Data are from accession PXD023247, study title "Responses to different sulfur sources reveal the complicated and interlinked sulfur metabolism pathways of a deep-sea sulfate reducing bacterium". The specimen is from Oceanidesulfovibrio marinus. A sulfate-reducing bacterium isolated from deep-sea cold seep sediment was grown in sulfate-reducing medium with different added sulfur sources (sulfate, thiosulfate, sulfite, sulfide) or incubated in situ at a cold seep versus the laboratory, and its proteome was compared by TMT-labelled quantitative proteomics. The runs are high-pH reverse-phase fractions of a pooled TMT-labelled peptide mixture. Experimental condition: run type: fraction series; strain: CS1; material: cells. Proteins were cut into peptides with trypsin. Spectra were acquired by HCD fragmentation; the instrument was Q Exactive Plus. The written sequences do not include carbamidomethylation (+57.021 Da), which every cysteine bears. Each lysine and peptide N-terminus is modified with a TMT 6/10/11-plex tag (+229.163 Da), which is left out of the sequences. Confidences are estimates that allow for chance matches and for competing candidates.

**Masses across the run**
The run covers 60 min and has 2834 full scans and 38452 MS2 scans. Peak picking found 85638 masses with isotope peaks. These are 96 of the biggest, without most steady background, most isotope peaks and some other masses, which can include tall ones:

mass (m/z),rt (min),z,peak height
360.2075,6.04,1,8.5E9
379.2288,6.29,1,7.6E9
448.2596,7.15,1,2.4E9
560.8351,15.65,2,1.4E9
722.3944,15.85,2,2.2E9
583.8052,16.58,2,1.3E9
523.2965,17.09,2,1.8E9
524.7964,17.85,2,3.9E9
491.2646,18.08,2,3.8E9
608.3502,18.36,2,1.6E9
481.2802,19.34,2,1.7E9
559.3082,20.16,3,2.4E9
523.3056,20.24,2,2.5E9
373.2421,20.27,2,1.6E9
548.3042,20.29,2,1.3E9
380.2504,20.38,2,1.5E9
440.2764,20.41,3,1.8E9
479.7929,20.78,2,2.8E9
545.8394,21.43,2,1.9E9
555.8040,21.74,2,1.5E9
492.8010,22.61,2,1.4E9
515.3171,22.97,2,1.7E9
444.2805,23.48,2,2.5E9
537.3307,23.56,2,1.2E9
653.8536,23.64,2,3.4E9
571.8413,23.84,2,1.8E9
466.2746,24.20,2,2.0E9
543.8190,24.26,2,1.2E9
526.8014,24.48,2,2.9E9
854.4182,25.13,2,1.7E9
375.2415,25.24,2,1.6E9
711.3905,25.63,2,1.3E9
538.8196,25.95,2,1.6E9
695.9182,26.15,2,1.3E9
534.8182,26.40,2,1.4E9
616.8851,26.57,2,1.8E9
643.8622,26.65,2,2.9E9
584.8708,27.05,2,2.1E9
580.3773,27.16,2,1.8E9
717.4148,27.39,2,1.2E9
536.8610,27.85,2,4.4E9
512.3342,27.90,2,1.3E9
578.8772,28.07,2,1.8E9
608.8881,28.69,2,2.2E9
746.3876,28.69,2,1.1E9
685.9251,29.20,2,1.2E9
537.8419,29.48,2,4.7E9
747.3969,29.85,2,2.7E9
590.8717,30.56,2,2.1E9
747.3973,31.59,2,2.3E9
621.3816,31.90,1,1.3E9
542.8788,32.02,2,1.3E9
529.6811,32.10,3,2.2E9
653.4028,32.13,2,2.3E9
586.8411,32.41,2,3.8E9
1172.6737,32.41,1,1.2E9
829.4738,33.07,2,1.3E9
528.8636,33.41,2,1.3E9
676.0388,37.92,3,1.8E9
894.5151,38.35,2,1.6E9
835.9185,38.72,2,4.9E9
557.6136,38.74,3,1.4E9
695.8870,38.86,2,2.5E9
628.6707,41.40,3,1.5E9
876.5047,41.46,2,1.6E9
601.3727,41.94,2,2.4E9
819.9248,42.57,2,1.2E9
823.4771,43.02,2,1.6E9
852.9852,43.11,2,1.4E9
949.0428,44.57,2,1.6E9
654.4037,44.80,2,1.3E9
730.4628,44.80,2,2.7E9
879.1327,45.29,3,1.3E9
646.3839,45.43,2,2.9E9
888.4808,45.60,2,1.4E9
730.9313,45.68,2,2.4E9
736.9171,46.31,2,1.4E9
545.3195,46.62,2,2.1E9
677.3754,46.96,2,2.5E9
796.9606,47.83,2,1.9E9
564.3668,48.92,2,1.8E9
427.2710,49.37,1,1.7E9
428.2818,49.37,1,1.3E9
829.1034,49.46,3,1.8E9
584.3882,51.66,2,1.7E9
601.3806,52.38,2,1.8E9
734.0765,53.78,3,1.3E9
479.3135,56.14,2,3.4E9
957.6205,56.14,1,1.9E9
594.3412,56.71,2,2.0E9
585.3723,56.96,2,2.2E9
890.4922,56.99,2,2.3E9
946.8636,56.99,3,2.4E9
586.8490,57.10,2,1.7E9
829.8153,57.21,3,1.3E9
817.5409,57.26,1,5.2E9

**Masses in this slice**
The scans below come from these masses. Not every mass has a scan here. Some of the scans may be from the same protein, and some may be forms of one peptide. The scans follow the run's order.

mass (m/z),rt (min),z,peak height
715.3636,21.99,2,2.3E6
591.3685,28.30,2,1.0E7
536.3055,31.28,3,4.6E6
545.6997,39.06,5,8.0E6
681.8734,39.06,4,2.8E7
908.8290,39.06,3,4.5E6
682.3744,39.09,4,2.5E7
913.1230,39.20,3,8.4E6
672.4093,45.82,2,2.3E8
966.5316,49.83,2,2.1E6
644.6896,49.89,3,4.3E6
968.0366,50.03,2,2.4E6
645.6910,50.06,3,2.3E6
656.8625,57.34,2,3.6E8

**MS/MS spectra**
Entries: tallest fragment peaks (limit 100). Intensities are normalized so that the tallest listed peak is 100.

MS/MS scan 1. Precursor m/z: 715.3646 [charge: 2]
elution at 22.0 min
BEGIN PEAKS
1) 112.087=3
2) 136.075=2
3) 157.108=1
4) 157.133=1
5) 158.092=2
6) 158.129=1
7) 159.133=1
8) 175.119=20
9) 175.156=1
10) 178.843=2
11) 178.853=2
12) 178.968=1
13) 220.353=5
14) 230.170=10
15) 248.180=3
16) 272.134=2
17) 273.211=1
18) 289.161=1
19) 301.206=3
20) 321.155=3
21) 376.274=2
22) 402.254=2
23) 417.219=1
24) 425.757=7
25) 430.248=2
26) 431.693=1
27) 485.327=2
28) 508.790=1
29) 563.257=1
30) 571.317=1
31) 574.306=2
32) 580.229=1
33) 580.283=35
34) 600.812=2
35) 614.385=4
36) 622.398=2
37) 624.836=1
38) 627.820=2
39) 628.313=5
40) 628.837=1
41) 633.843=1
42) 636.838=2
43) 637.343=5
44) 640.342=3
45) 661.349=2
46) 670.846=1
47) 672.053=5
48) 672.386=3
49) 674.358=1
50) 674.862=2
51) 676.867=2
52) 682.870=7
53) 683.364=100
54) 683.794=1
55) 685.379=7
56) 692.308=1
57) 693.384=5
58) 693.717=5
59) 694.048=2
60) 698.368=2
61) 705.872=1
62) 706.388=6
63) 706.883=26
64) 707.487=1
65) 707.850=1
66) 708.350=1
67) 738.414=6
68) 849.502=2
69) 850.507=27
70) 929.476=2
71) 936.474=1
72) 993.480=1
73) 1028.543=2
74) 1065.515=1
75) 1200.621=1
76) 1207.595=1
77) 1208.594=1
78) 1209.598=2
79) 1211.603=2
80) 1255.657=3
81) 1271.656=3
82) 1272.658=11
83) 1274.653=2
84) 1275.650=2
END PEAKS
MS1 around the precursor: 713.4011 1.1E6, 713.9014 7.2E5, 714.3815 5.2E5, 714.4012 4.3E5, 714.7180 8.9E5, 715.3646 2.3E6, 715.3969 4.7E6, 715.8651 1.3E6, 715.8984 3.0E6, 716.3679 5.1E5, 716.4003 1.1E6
Leading candidate: AEM(+15.99)DTSLVYR (high, 90%)
Protein: Anthranilate synthase component I family protein (DQK91_05025, A0A6P1ZKA9)
Fragment ions: 112.09 immonium R-NH3, 136.08 immonium Y, 157.11 y1-H2O, 158.09 y1-NH3, 175.12 y1, 230.17 tag ion, 273.21 a1, 301.21 b1, 321.16 y2-NH3, 402.25 a2, 430.25 b2, 628.31 b4-CH4SO, 683.36 precursor-CH4SO^2, 692.31 b4, 738.41 y6, 929.48 b7-CH4SO, 936.47 y8-CH4SO, 993.48 b7, 1028.54 b8-CH4SO, 1065.52 y9-CH4SO

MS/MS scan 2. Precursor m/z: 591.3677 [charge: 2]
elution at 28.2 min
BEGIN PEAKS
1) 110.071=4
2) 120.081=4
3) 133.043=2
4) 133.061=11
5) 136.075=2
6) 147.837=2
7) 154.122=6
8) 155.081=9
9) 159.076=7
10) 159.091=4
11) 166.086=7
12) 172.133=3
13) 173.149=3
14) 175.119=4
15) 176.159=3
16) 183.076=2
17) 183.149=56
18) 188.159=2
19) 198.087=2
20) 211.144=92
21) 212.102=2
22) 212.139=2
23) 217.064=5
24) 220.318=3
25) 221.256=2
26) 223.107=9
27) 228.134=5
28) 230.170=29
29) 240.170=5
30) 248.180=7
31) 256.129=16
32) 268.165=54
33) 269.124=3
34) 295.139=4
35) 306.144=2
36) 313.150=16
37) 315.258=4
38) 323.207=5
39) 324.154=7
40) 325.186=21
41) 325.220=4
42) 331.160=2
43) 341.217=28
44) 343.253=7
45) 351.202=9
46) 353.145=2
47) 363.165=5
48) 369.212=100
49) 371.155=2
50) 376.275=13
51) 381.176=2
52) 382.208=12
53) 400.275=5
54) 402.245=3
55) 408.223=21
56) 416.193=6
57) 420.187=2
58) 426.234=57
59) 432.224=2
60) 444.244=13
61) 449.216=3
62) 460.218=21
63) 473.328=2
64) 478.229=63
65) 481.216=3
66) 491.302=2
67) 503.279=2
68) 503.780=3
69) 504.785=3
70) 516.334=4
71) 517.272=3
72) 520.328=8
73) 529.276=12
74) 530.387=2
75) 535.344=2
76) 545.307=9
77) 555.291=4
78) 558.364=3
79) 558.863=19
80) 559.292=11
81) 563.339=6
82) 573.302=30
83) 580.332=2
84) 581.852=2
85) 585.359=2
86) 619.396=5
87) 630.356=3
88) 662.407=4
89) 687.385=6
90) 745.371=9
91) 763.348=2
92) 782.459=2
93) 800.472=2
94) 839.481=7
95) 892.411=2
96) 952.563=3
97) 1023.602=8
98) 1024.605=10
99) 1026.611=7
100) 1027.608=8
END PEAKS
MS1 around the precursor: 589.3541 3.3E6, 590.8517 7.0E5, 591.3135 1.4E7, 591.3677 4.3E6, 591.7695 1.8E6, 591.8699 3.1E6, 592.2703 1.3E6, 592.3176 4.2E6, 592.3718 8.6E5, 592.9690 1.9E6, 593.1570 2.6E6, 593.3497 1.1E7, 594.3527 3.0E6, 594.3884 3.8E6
Leading candidate: LGYVGSK (moderate, 70%) / something unlisted (very low, 30%)
Protein: Anthranilate synthase component I family protein (DQK91_05025, A0A6P1ZKA9), if the peptide is right
Fragment ions: 136.08 immonium Y, 230.17 tag ion, 315.26 a1, 343.25 b1, 376.28 y1, 400.28 b2, 520.33 y3, 535.34 a3, 563.34 b3, 619.40 y4, 662.41 b4, 782.46 y5, 839.48 y6

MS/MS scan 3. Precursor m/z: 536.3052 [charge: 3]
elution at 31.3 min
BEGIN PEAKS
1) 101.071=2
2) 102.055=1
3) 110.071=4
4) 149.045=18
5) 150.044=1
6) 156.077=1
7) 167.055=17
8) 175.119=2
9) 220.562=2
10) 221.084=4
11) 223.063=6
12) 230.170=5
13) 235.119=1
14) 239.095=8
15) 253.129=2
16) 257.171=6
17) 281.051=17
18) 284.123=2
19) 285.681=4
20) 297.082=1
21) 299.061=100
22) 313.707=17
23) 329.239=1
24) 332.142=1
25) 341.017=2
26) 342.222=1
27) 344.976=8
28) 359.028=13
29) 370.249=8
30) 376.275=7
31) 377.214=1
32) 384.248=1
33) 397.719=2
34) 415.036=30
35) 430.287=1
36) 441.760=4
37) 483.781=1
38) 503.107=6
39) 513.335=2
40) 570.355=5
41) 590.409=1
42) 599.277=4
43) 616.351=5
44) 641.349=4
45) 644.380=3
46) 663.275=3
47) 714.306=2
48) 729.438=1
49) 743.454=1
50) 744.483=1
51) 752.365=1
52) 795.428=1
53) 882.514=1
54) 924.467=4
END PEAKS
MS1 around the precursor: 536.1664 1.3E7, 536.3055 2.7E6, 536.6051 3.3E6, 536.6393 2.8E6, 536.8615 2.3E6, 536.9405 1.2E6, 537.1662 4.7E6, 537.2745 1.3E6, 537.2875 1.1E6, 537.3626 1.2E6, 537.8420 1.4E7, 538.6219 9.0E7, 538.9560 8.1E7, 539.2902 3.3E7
Leading candidate: YFTPGEIGHK (high, 90%)
Protein: Thiamine-monophosphate kinase (thiL, A0A6P1ZH12)
Fragment ions: 102.06 immonium E, 110.07 immonium H, 230.17 tag ion, 257.17 y2^2, 285.68 y3^2, 342.22 y4^2, 376.28 y1, 483.78 y7^2, 513.34 y2, 570.36 y3, 641.35 b3, 795.43 b5, 924.47 b6

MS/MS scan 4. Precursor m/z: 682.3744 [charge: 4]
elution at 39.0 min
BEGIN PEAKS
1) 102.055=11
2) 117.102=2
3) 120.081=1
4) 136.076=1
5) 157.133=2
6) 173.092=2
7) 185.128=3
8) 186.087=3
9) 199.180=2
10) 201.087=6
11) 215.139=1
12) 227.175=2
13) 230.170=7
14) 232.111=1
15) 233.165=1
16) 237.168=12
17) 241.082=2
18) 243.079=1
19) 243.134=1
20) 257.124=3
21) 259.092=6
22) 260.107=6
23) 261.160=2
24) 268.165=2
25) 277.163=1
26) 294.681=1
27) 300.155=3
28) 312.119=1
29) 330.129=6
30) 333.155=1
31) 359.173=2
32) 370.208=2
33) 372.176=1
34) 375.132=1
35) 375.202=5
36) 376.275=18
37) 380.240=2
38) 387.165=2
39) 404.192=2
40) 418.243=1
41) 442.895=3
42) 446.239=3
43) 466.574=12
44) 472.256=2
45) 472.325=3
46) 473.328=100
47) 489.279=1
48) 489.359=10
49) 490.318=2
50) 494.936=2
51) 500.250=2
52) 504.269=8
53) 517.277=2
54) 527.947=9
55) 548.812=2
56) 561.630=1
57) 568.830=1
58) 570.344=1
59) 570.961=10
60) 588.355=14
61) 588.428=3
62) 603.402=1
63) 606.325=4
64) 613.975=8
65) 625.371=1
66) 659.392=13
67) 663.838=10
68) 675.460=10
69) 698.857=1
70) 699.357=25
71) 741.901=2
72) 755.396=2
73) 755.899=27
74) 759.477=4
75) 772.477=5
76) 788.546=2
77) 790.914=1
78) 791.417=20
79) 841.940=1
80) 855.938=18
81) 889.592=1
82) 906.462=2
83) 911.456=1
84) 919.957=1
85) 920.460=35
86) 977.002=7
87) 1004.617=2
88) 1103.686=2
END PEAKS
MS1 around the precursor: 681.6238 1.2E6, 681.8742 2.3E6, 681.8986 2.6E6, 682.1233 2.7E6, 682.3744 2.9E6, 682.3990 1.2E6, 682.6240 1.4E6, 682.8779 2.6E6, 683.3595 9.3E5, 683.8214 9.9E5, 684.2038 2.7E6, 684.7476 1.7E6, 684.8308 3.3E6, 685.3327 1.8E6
Leading candidate: GKDHAEDDALAEELLADPK selected as M+2 (very high, 99%)
Protein: Anthranilate synthase component I family protein (DQK91_05025, A0A6P1ZKA9)
Fragment ions: 102.06 immonium E, 157.13 int(AL-CO), 173.09 int(AE-CO), 185.13 int(AL), 199.18 int(LL-CO), 201.09 int(AE), 215.14 int(EL-CO), 227.18 int(LL), 230.17 tag ion, 237.17 y2^2, 241.08 int(EE-H2O), 243.13 int(EL), 259.09 int(EE), 294.68 y3^2, 300.16 int(DAL), 312.12 int(AEE-H2O), 330.13 int(AEE), 372.18 int(EEL), 376.28 y1, 380.24 b3^2, 442.90 b8^3, 466.57 b9^3, 473.33 y2, 504.27 b10^3, 527.95 b11^3, 548.81 b6^2, 570.34 y3-H2O, 570.96 b12^3, 588.36 y3, 606.33 b7^2, 613.98 b13^3, 659.39 y4, 663.84 b8^2, 699.36 b9^2, 755.90 b10^2, 759.48 b3, 772.48 y5, 791.42 b11^2, 855.94 b12^2, 906.46 y15-NH3^2, 911.46 b13-H2O^2, 920.46 b13^2, 977.00 b14^2

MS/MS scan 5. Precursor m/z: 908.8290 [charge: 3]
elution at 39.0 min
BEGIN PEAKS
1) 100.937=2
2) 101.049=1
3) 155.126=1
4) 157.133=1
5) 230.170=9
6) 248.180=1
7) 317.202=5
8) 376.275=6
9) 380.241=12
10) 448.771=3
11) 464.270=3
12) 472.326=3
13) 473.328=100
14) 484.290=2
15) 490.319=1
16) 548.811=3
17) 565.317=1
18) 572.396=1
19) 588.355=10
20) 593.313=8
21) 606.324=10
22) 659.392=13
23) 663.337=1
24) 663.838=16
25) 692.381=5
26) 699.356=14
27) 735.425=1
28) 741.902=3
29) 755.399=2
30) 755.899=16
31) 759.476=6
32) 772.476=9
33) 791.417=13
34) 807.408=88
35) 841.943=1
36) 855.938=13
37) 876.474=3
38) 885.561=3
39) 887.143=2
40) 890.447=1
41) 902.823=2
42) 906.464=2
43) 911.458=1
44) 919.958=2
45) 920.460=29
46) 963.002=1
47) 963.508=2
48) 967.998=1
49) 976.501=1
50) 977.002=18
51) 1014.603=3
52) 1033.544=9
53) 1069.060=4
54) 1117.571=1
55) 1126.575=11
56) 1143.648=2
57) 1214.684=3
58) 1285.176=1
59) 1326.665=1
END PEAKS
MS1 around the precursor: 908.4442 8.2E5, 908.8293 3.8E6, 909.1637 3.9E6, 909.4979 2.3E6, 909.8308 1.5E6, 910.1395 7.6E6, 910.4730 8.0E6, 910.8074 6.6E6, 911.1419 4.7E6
Leading candidate: GKDHAEDDALAEELLADPK (very high, 99%)
Protein: Anthranilate synthase component I family protein (DQK91_05025, A0A6P1ZKA9)
Fragment ions: 230.17 tag ion, 376.28 y1, 380.24 b3^2, 448.77 b4^2, 473.33 y2, 484.29 b5^2, 548.81 b6^2, 588.36 y3, 606.32 b7^2, 659.39 y4, 663.84 b8^2, 699.36 b9^2, 755.90 b10^2, 759.48 b3, 772.48 y5, 791.42 b11^2, 855.94 b12^2, 885.56 y6, 902.82 precursor-H2O^3, 906.46 y15-NH3^2, 911.46 b13-H2O^2, 920.46 b13^2, 968.00 b14-H2O^2, 977.00 b14^2, 1014.60 y7, 1033.54 b15^2, 1069.06 b16^2, 1117.57 b17-H2O^2, 1126.58 b17^2, 1143.65 y8, 1214.68 y9, 1326.67 b8

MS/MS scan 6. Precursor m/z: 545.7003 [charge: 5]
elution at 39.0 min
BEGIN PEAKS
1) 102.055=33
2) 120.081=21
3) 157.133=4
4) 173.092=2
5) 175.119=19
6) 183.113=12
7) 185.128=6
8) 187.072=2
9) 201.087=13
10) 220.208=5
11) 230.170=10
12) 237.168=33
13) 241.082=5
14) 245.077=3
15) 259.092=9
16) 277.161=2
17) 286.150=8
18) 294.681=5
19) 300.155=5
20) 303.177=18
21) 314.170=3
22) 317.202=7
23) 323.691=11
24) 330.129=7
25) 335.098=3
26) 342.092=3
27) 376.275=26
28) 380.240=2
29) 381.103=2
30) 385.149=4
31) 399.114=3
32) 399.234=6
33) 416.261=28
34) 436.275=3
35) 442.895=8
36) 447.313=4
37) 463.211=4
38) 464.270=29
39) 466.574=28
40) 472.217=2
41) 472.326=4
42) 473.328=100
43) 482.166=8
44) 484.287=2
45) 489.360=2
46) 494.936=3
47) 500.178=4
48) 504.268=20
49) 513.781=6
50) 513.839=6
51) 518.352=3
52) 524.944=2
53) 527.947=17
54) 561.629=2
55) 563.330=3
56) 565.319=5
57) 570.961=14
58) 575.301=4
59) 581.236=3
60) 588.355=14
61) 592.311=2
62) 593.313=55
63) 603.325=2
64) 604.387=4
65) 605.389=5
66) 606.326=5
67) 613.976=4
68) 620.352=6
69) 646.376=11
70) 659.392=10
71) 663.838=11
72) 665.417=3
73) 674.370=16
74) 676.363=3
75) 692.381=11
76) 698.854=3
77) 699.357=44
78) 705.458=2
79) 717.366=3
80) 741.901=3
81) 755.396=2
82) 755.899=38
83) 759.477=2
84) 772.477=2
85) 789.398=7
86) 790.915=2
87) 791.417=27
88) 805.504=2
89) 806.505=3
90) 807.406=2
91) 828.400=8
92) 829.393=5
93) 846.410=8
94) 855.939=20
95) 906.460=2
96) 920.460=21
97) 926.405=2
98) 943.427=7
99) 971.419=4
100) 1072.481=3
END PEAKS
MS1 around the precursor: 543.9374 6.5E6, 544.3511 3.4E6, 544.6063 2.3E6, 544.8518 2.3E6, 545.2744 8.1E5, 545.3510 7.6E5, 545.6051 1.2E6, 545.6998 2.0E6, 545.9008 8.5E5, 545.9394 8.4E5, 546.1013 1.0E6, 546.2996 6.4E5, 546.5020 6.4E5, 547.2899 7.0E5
The same neutral mass as scan 5, at another charge and at about the same time. Shared peaks include scan 5's b11^2, b12^2, b13^2, y1, y2, y3, y4 and y5.
Leading candidate: GKDHAEDDALAEELLADPK (very high, 99%)
Protein: Anthranilate synthase component I family protein (DQK91_05025, A0A6P1ZKA9)
Fragment ions: 102.06 immonium E, 157.13 int(AL-CO), 173.09 int(AE-CO), 185.13 int(AL), 187.07 int(DA), 201.09 int(AE), 230.17 tag ion, 237.17 y2^2, 241.08 int(EE-H2O), 245.08 int(ED), 259.09 int(EE), 294.68 y3^2, 300.16 int(DAL), 314.17 int(LAE), 330.13 int(AEE), 376.28 y1, 380.24 b3^2, 442.90 b8^3, 466.57 b9^3, 473.33 y2, 484.29 b5^2, 504.27 b10^3, 527.95 b11^3, 570.96 b12^3, 588.36 y3, 606.33 b7^2, 613.98 b13^3, 659.39 y4, 663.84 b8^2, 699.36 b9^2, 755.90 b10^2, 759.48 b3, 772.48 y5, 791.42 b11^2, 855.94 b12^2, 906.46 y15-NH3^2, 920.46 b13^2

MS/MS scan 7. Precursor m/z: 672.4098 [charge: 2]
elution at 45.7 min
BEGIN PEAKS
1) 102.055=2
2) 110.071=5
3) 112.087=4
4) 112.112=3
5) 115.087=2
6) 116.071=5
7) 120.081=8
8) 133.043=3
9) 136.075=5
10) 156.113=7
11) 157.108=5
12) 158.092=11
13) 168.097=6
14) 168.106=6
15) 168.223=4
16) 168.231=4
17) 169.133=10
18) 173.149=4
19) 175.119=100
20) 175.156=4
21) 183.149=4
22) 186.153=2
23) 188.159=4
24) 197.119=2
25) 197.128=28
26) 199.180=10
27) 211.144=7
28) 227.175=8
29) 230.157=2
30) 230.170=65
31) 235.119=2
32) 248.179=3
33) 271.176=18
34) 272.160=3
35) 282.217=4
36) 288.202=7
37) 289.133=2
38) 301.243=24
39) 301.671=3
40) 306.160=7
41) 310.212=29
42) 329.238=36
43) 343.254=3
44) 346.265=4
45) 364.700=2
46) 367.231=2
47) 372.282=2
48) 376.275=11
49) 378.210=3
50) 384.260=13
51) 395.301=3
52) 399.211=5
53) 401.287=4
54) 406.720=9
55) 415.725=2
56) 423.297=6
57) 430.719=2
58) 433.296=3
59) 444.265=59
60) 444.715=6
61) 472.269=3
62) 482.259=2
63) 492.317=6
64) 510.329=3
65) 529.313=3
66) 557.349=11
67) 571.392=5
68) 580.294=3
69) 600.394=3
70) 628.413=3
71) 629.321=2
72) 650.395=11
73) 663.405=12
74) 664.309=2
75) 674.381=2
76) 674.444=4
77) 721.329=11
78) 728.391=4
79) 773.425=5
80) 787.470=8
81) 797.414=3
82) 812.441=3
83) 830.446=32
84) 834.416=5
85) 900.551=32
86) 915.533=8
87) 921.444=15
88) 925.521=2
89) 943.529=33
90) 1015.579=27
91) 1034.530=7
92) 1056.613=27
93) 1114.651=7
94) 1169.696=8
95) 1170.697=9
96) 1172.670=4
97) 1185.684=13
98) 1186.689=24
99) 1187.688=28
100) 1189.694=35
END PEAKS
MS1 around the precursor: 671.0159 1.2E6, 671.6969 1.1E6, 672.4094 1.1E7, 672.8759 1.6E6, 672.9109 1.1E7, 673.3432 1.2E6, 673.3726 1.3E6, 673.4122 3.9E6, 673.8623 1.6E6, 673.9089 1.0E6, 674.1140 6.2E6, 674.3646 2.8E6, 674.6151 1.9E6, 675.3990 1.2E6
Leading candidate: VDLDTGILIR (very high, 99%)
Protein: Anthranilate synthase component I family protein (DQK91_05025, A0A6P1ZKA9)
Fragment ions: 112.09 immonium R-NH3, 157.11 y1-H2O, 158.09 y1-NH3, 175.12 y1, 199.18 int(IL-CO), 227.18 int(IL), 230.17 tag ion, 271.18 y2-NH3, 272.16 int(TGI), 288.20 y2, 301.24 a1, 329.24 b1, 384.26 y3-NH3, 401.29 y3, 444.27 b2, 557.35 b3, 571.39 y5, 663.41 precursor-H2O^2, 773.43 b5, 787.47 y7, 812.44 b6-H2O, 830.45 b6, 900.55 y8, 915.53 a7, 925.52 b7-H2O, 943.53 b7, 1015.58 y9, 1056.61 b8, 1169.70 b9, 1170.70 b9 isotope

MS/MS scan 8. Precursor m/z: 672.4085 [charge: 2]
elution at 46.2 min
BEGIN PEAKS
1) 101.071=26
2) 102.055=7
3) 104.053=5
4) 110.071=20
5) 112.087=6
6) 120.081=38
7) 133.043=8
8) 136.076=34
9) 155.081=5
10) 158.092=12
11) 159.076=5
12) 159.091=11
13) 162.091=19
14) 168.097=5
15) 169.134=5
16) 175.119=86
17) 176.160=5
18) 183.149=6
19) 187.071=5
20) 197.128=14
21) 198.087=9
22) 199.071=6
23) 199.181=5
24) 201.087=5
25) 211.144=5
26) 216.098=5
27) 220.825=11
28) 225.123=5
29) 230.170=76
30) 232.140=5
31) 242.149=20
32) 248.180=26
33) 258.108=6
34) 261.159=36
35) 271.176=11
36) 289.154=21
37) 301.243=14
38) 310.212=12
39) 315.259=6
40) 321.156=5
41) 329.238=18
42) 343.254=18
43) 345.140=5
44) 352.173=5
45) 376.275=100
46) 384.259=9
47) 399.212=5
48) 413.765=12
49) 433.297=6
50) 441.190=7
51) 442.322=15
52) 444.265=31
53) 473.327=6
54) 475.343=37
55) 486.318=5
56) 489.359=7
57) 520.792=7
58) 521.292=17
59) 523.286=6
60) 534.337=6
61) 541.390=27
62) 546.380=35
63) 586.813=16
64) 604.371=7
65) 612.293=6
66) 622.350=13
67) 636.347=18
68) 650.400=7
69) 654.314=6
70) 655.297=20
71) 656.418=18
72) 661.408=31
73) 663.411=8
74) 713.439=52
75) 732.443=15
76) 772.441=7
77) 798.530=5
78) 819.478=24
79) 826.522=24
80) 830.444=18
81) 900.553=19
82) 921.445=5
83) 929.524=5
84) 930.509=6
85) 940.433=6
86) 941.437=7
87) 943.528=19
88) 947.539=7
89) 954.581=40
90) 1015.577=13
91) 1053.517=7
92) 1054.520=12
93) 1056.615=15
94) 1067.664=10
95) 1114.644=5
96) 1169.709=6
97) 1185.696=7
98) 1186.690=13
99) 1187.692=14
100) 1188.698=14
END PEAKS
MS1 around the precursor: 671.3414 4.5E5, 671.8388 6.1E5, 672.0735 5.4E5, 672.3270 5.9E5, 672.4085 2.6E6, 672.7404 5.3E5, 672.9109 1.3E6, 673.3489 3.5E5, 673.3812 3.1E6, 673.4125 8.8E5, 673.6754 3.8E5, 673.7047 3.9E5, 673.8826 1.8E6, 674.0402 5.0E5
Same precursor as scan 7. The peaks in common include that scan's b1, b2, b6, b7, b8, y1, y8 and y9.
Leading candidate: VDLDTGILIR (very high, 99%)
Protein: Anthranilate synthase component I family protein (DQK91_05025, A0A6P1ZKA9)
Fragment ions: 112.09 immonium R-NH3, 158.09 y1-NH3, 175.12 y1, 230.17 tag ion, 271.18 y2-NH3, 301.24 a1, 329.24 b1, 384.26 y3-NH3, 444.27 b2, 830.44 b6, 900.55 y8, 943.53 b7, 1015.58 y9, 1056.62 b8

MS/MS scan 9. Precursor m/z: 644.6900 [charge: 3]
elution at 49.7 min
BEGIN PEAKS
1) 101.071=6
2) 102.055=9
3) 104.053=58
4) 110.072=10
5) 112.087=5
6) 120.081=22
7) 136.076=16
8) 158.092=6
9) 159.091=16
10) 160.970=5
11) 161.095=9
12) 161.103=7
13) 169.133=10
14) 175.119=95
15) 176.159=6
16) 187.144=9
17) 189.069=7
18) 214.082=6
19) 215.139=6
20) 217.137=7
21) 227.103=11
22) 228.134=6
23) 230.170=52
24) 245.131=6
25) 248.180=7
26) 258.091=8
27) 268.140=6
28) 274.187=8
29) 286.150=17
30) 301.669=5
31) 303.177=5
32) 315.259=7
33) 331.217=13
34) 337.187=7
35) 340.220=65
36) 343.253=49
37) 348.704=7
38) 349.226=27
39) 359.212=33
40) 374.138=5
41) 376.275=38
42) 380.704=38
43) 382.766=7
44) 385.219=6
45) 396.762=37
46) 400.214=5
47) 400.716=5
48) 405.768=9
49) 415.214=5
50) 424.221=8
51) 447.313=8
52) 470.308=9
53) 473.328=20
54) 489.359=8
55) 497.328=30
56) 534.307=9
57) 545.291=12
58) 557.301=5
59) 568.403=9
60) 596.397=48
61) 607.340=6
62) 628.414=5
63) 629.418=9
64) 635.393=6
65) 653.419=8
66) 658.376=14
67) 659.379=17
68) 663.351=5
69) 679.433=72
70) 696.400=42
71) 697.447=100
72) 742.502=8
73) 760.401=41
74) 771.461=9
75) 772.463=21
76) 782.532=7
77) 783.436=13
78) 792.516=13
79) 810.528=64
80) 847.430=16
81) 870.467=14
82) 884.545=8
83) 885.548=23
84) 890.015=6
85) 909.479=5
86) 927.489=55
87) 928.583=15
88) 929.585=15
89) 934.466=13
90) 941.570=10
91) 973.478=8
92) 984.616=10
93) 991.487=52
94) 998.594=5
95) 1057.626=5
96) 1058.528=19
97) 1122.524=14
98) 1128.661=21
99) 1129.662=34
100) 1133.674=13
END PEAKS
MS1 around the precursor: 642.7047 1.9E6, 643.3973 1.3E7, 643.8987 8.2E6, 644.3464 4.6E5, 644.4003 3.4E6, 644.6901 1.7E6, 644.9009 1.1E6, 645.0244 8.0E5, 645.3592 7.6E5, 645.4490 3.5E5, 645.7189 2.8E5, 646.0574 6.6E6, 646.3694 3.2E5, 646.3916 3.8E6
Leading candidate: LPGVTLMGSSPEM(+15.99)LVR (very high, 99%)
Protein: Anthranilate synthase component I family protein (DQK91_05025, A0A6P1ZKA9)
Fragment ions: 102.06 immonium E, 104.05 immonium M, 112.09 immonium R-NH3, 158.09 y1-NH3, 175.12 y1, 187.14 int(TL-CO), 189.07 int(MG), 215.14 int(TL), 217.14 int(LM-CO), 227.10 int(PE), 230.17 tag ion, 245.13 int(LM), 274.19 y2, 315.26 a1, 343.25 b1, 348.70 y6-CH4SO^2, 374.14 int(PEM(+15.99)), 380.70 y6^2, 415.21 y7-H2O^2, 424.22 y7^2, 470.31 y4-CH4SO, 497.33 b3, 534.31 y4, 568.40 a4, 596.40 b4, 663.35 y5, 679.43 b5-H2O, 696.40 y6-CH4SO, 697.45 b5, 760.40 y6, 782.53 a6, 783.44 y7-CH4SO, 792.52 b6-H2O, 810.53 b6, 847.43 y7, 870.47 y8-CH4SO, 927.49 y9-CH4SO, 934.47 y8, 941.57 b7, 973.48 y9-H2O, 991.49 y9, 998.59 b8, 1058.53 y10-CH4SO, 1122.52 y10
Probable second peptide in the scan: EWILLVQR (2+, m/z 643.40): 303.18 y2, 545.29 b2, 628.41 y5, 658.38 b3, 771.46 b4, 884.55 b5

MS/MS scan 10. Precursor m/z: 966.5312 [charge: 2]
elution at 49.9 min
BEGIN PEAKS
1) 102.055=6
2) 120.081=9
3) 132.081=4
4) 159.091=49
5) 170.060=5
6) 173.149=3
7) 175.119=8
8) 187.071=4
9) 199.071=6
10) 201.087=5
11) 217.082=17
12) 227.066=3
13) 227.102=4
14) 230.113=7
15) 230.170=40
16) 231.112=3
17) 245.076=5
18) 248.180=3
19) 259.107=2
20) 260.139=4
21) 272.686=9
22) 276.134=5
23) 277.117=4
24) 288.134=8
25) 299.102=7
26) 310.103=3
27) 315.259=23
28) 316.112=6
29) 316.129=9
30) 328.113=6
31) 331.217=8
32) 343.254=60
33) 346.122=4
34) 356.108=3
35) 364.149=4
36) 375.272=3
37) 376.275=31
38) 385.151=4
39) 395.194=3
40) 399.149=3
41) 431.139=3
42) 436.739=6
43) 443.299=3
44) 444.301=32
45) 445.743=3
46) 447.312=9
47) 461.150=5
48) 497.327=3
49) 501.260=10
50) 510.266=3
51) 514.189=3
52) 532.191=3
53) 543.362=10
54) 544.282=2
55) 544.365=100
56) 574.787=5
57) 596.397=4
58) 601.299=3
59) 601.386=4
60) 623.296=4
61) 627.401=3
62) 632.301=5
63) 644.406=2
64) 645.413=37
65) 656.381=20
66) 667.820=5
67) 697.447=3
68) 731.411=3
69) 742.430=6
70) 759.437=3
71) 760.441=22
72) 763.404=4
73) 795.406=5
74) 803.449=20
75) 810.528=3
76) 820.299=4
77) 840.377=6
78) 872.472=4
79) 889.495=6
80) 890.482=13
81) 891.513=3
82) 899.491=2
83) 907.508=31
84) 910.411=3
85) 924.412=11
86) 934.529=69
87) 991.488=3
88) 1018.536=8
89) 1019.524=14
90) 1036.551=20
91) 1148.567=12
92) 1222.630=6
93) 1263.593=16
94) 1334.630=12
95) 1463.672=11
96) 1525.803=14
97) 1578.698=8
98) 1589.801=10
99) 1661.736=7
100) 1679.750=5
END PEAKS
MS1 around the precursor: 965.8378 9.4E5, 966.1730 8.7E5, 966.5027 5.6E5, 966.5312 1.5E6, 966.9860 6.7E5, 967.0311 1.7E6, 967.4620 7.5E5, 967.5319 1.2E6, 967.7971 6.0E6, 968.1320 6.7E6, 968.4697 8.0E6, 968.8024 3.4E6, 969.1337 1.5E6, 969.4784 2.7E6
The same neutral mass as scan 9, in a different charge state and at about the same time. Recurring here: scan 9's b1, b3, b4, b5, b6, y1 and y9.
Leading candidate: LPGVTLMGSSPEM(+15.99)LVR (moderate, 70%) / LPGVTLM(+15.99)GSSPEMLVR (very low, 15%)
Protein: Anthranilate synthase component I family protein (DQK91_05025, A0A6P1ZKA9)
Fragment ions (first sequence): 102.06 immonium E, 175.12 y1, 230.17 tag ion, 315.26 a1, 343.25 b1, 497.33 b3, 596.40 b4, 697.45 b5, 763.40 y15-CH4SO^2, 795.41 y15^2, 810.53 b6, 934.53 precursor-CH4SO^2, 991.49 y9, 1525.80 y15-CH4SO, 1589.80 y15

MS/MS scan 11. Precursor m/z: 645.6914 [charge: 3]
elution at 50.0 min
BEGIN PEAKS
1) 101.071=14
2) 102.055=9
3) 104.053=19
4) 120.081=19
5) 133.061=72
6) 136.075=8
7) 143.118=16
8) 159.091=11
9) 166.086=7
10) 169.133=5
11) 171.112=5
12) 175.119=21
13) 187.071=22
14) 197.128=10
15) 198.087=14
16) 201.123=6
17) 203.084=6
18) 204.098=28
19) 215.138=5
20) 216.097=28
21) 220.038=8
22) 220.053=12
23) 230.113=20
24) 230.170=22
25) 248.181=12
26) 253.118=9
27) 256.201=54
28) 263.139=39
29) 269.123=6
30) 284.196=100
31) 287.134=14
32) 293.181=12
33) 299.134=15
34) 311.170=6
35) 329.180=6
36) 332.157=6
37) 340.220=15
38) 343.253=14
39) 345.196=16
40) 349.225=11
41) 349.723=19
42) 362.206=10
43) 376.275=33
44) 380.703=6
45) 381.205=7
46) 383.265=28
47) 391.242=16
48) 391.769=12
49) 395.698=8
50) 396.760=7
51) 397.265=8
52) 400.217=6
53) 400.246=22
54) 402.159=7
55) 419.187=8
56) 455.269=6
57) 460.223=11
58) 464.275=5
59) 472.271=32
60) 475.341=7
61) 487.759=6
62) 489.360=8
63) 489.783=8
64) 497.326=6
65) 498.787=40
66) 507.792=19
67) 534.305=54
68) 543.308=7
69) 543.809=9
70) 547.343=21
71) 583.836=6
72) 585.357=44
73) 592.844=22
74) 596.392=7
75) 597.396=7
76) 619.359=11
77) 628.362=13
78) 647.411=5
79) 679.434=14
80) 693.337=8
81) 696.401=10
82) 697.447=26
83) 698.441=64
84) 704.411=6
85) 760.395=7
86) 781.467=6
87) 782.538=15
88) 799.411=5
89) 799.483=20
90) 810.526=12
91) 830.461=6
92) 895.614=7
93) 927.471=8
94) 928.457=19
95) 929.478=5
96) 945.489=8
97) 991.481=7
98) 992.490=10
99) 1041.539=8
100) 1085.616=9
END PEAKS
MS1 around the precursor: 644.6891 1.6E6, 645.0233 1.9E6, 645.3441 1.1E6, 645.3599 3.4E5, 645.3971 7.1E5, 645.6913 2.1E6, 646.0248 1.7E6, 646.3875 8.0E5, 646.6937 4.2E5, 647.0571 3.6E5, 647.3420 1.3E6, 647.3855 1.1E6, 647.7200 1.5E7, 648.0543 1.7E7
Leading candidate: LPGVTLMGSSPEM(+15.99)LVR selected as M+3 (high, 85%) / something unlisted (very low, 15%)
Protein: Anthranilate synthase component I family protein (DQK91_05025, A0A6P1ZKA9)
Fragment ions: 102.06 immonium E, 104.05 immonium M, 175.12 y1, 230.17 tag ion, 343.25 b1, 380.70 y6^2, 381.21 y6^2 isotope, 497.33 b3, 534.31 y4, 596.39 b4, 597.40 b4 isotope, 679.43 b5-H2O, 696.40 y6-CH4SO, 697.45 b5, 760.40 y6, 810.53 b6, 991.48 y9, 992.49 y9 isotope, 1085.62 b9

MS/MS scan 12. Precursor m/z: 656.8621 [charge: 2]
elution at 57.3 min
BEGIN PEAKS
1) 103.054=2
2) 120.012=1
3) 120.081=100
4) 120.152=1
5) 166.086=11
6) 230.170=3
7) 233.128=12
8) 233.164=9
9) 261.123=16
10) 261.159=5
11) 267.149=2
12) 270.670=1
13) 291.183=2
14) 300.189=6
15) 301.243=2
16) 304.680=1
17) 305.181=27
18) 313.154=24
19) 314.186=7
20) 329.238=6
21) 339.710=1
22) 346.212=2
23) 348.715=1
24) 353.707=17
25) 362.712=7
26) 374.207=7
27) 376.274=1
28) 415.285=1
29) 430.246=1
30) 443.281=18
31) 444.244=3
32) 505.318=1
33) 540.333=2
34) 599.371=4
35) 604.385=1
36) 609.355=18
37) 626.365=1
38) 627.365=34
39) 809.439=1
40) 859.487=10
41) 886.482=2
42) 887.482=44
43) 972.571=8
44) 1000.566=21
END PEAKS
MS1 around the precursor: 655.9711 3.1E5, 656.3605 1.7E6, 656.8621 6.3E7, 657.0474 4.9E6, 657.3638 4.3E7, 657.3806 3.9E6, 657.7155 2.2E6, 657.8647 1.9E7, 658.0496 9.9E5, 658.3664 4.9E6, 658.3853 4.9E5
Leading candidate: VNPSPYLFF (very high, 99%)
Protein: Anthranilate synthase component I family protein (DQK91_05025, A0A6P1ZKA9)
Fragment ions: 120.08 immonium F, 166.09 y1, 230.17 tag ion, 233.13 int(PY-CO), 233.16 int(LF-CO), 261.12 int(PY), 261.16 int(LF), 301.24 a1, 313.15 y2, 329.24 b1, 374.21 int(PYL), 415.29 a2, 443.28 b2, 540.33 b3, 599.37 a4, 609.36 b4-H2O, 627.37 b4, 859.49 a6, 887.48 b6, 972.57 a7, 1000.57 b7

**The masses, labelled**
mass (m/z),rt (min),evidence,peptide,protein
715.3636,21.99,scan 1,AEM(+15.99)DTSLVYR,Anthranilate synthase component I family protein (A0A6P1ZKA9)
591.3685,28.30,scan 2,LGYVGSK (uncertain),"Anthranilate synthase component I family protein (A0A6P1ZKA9), if the peptide is right"
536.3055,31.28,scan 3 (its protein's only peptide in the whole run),YFTPGEIGHK,thiL (rests on one peptide)
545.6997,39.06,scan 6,GKDHAEDDALAEELLADPK,Anthranilate synthase component I family protein (A0A6P1ZKA9)
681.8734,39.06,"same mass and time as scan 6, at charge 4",GKDHAEDDALAEELLADPK,Anthranilate synthase component I family protein (A0A6P1ZKA9)
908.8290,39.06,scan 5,GKDHAEDDALAEELLADPK,Anthranilate synthase component I family protein (A0A6P1ZKA9)
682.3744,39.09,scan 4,GKDHAEDDALAEELLADPK selected as M+2,Anthranilate synthase component I family protein (A0A6P1ZKA9)
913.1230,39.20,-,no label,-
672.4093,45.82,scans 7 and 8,VDLDTGILIR,Anthranilate synthase component I family protein (A0A6P1ZKA9)
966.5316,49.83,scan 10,LPGVTLMGSSPEM(+15.99)LVR (site uncertain),Anthranilate synthase component I family protein (A0A6P1ZKA9)
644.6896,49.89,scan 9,LPGVTLMGSSPEM(+15.99)LVR,Anthranilate synthase component I family protein (A0A6P1ZKA9)
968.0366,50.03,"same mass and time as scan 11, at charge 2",LPGVTLMGSSPEM(+15.99)LVR selected as M+3,Anthranilate synthase component I family protein (A0A6P1ZKA9)
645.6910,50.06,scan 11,LPGVTLMGSSPEM(+15.99)LVR selected as M+3,Anthranilate synthase component I family protein (A0A6P1ZKA9)
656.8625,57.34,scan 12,VNPSPYLFF,Anthranilate synthase component I family protein (A0A6P1ZKA9)

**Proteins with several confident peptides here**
- Scans 1, 4, 5, 6, 7, 8, 9, 10, 11 and 12: 5 peptides of Anthranilate synthase component I family protein (DQK91_05025, A0A6P1ZKA9). These scans cover residues 171-180, 242-250, 253-268, 286-304 and 410-419 of its 472 residues. Scan 2 may belong here too.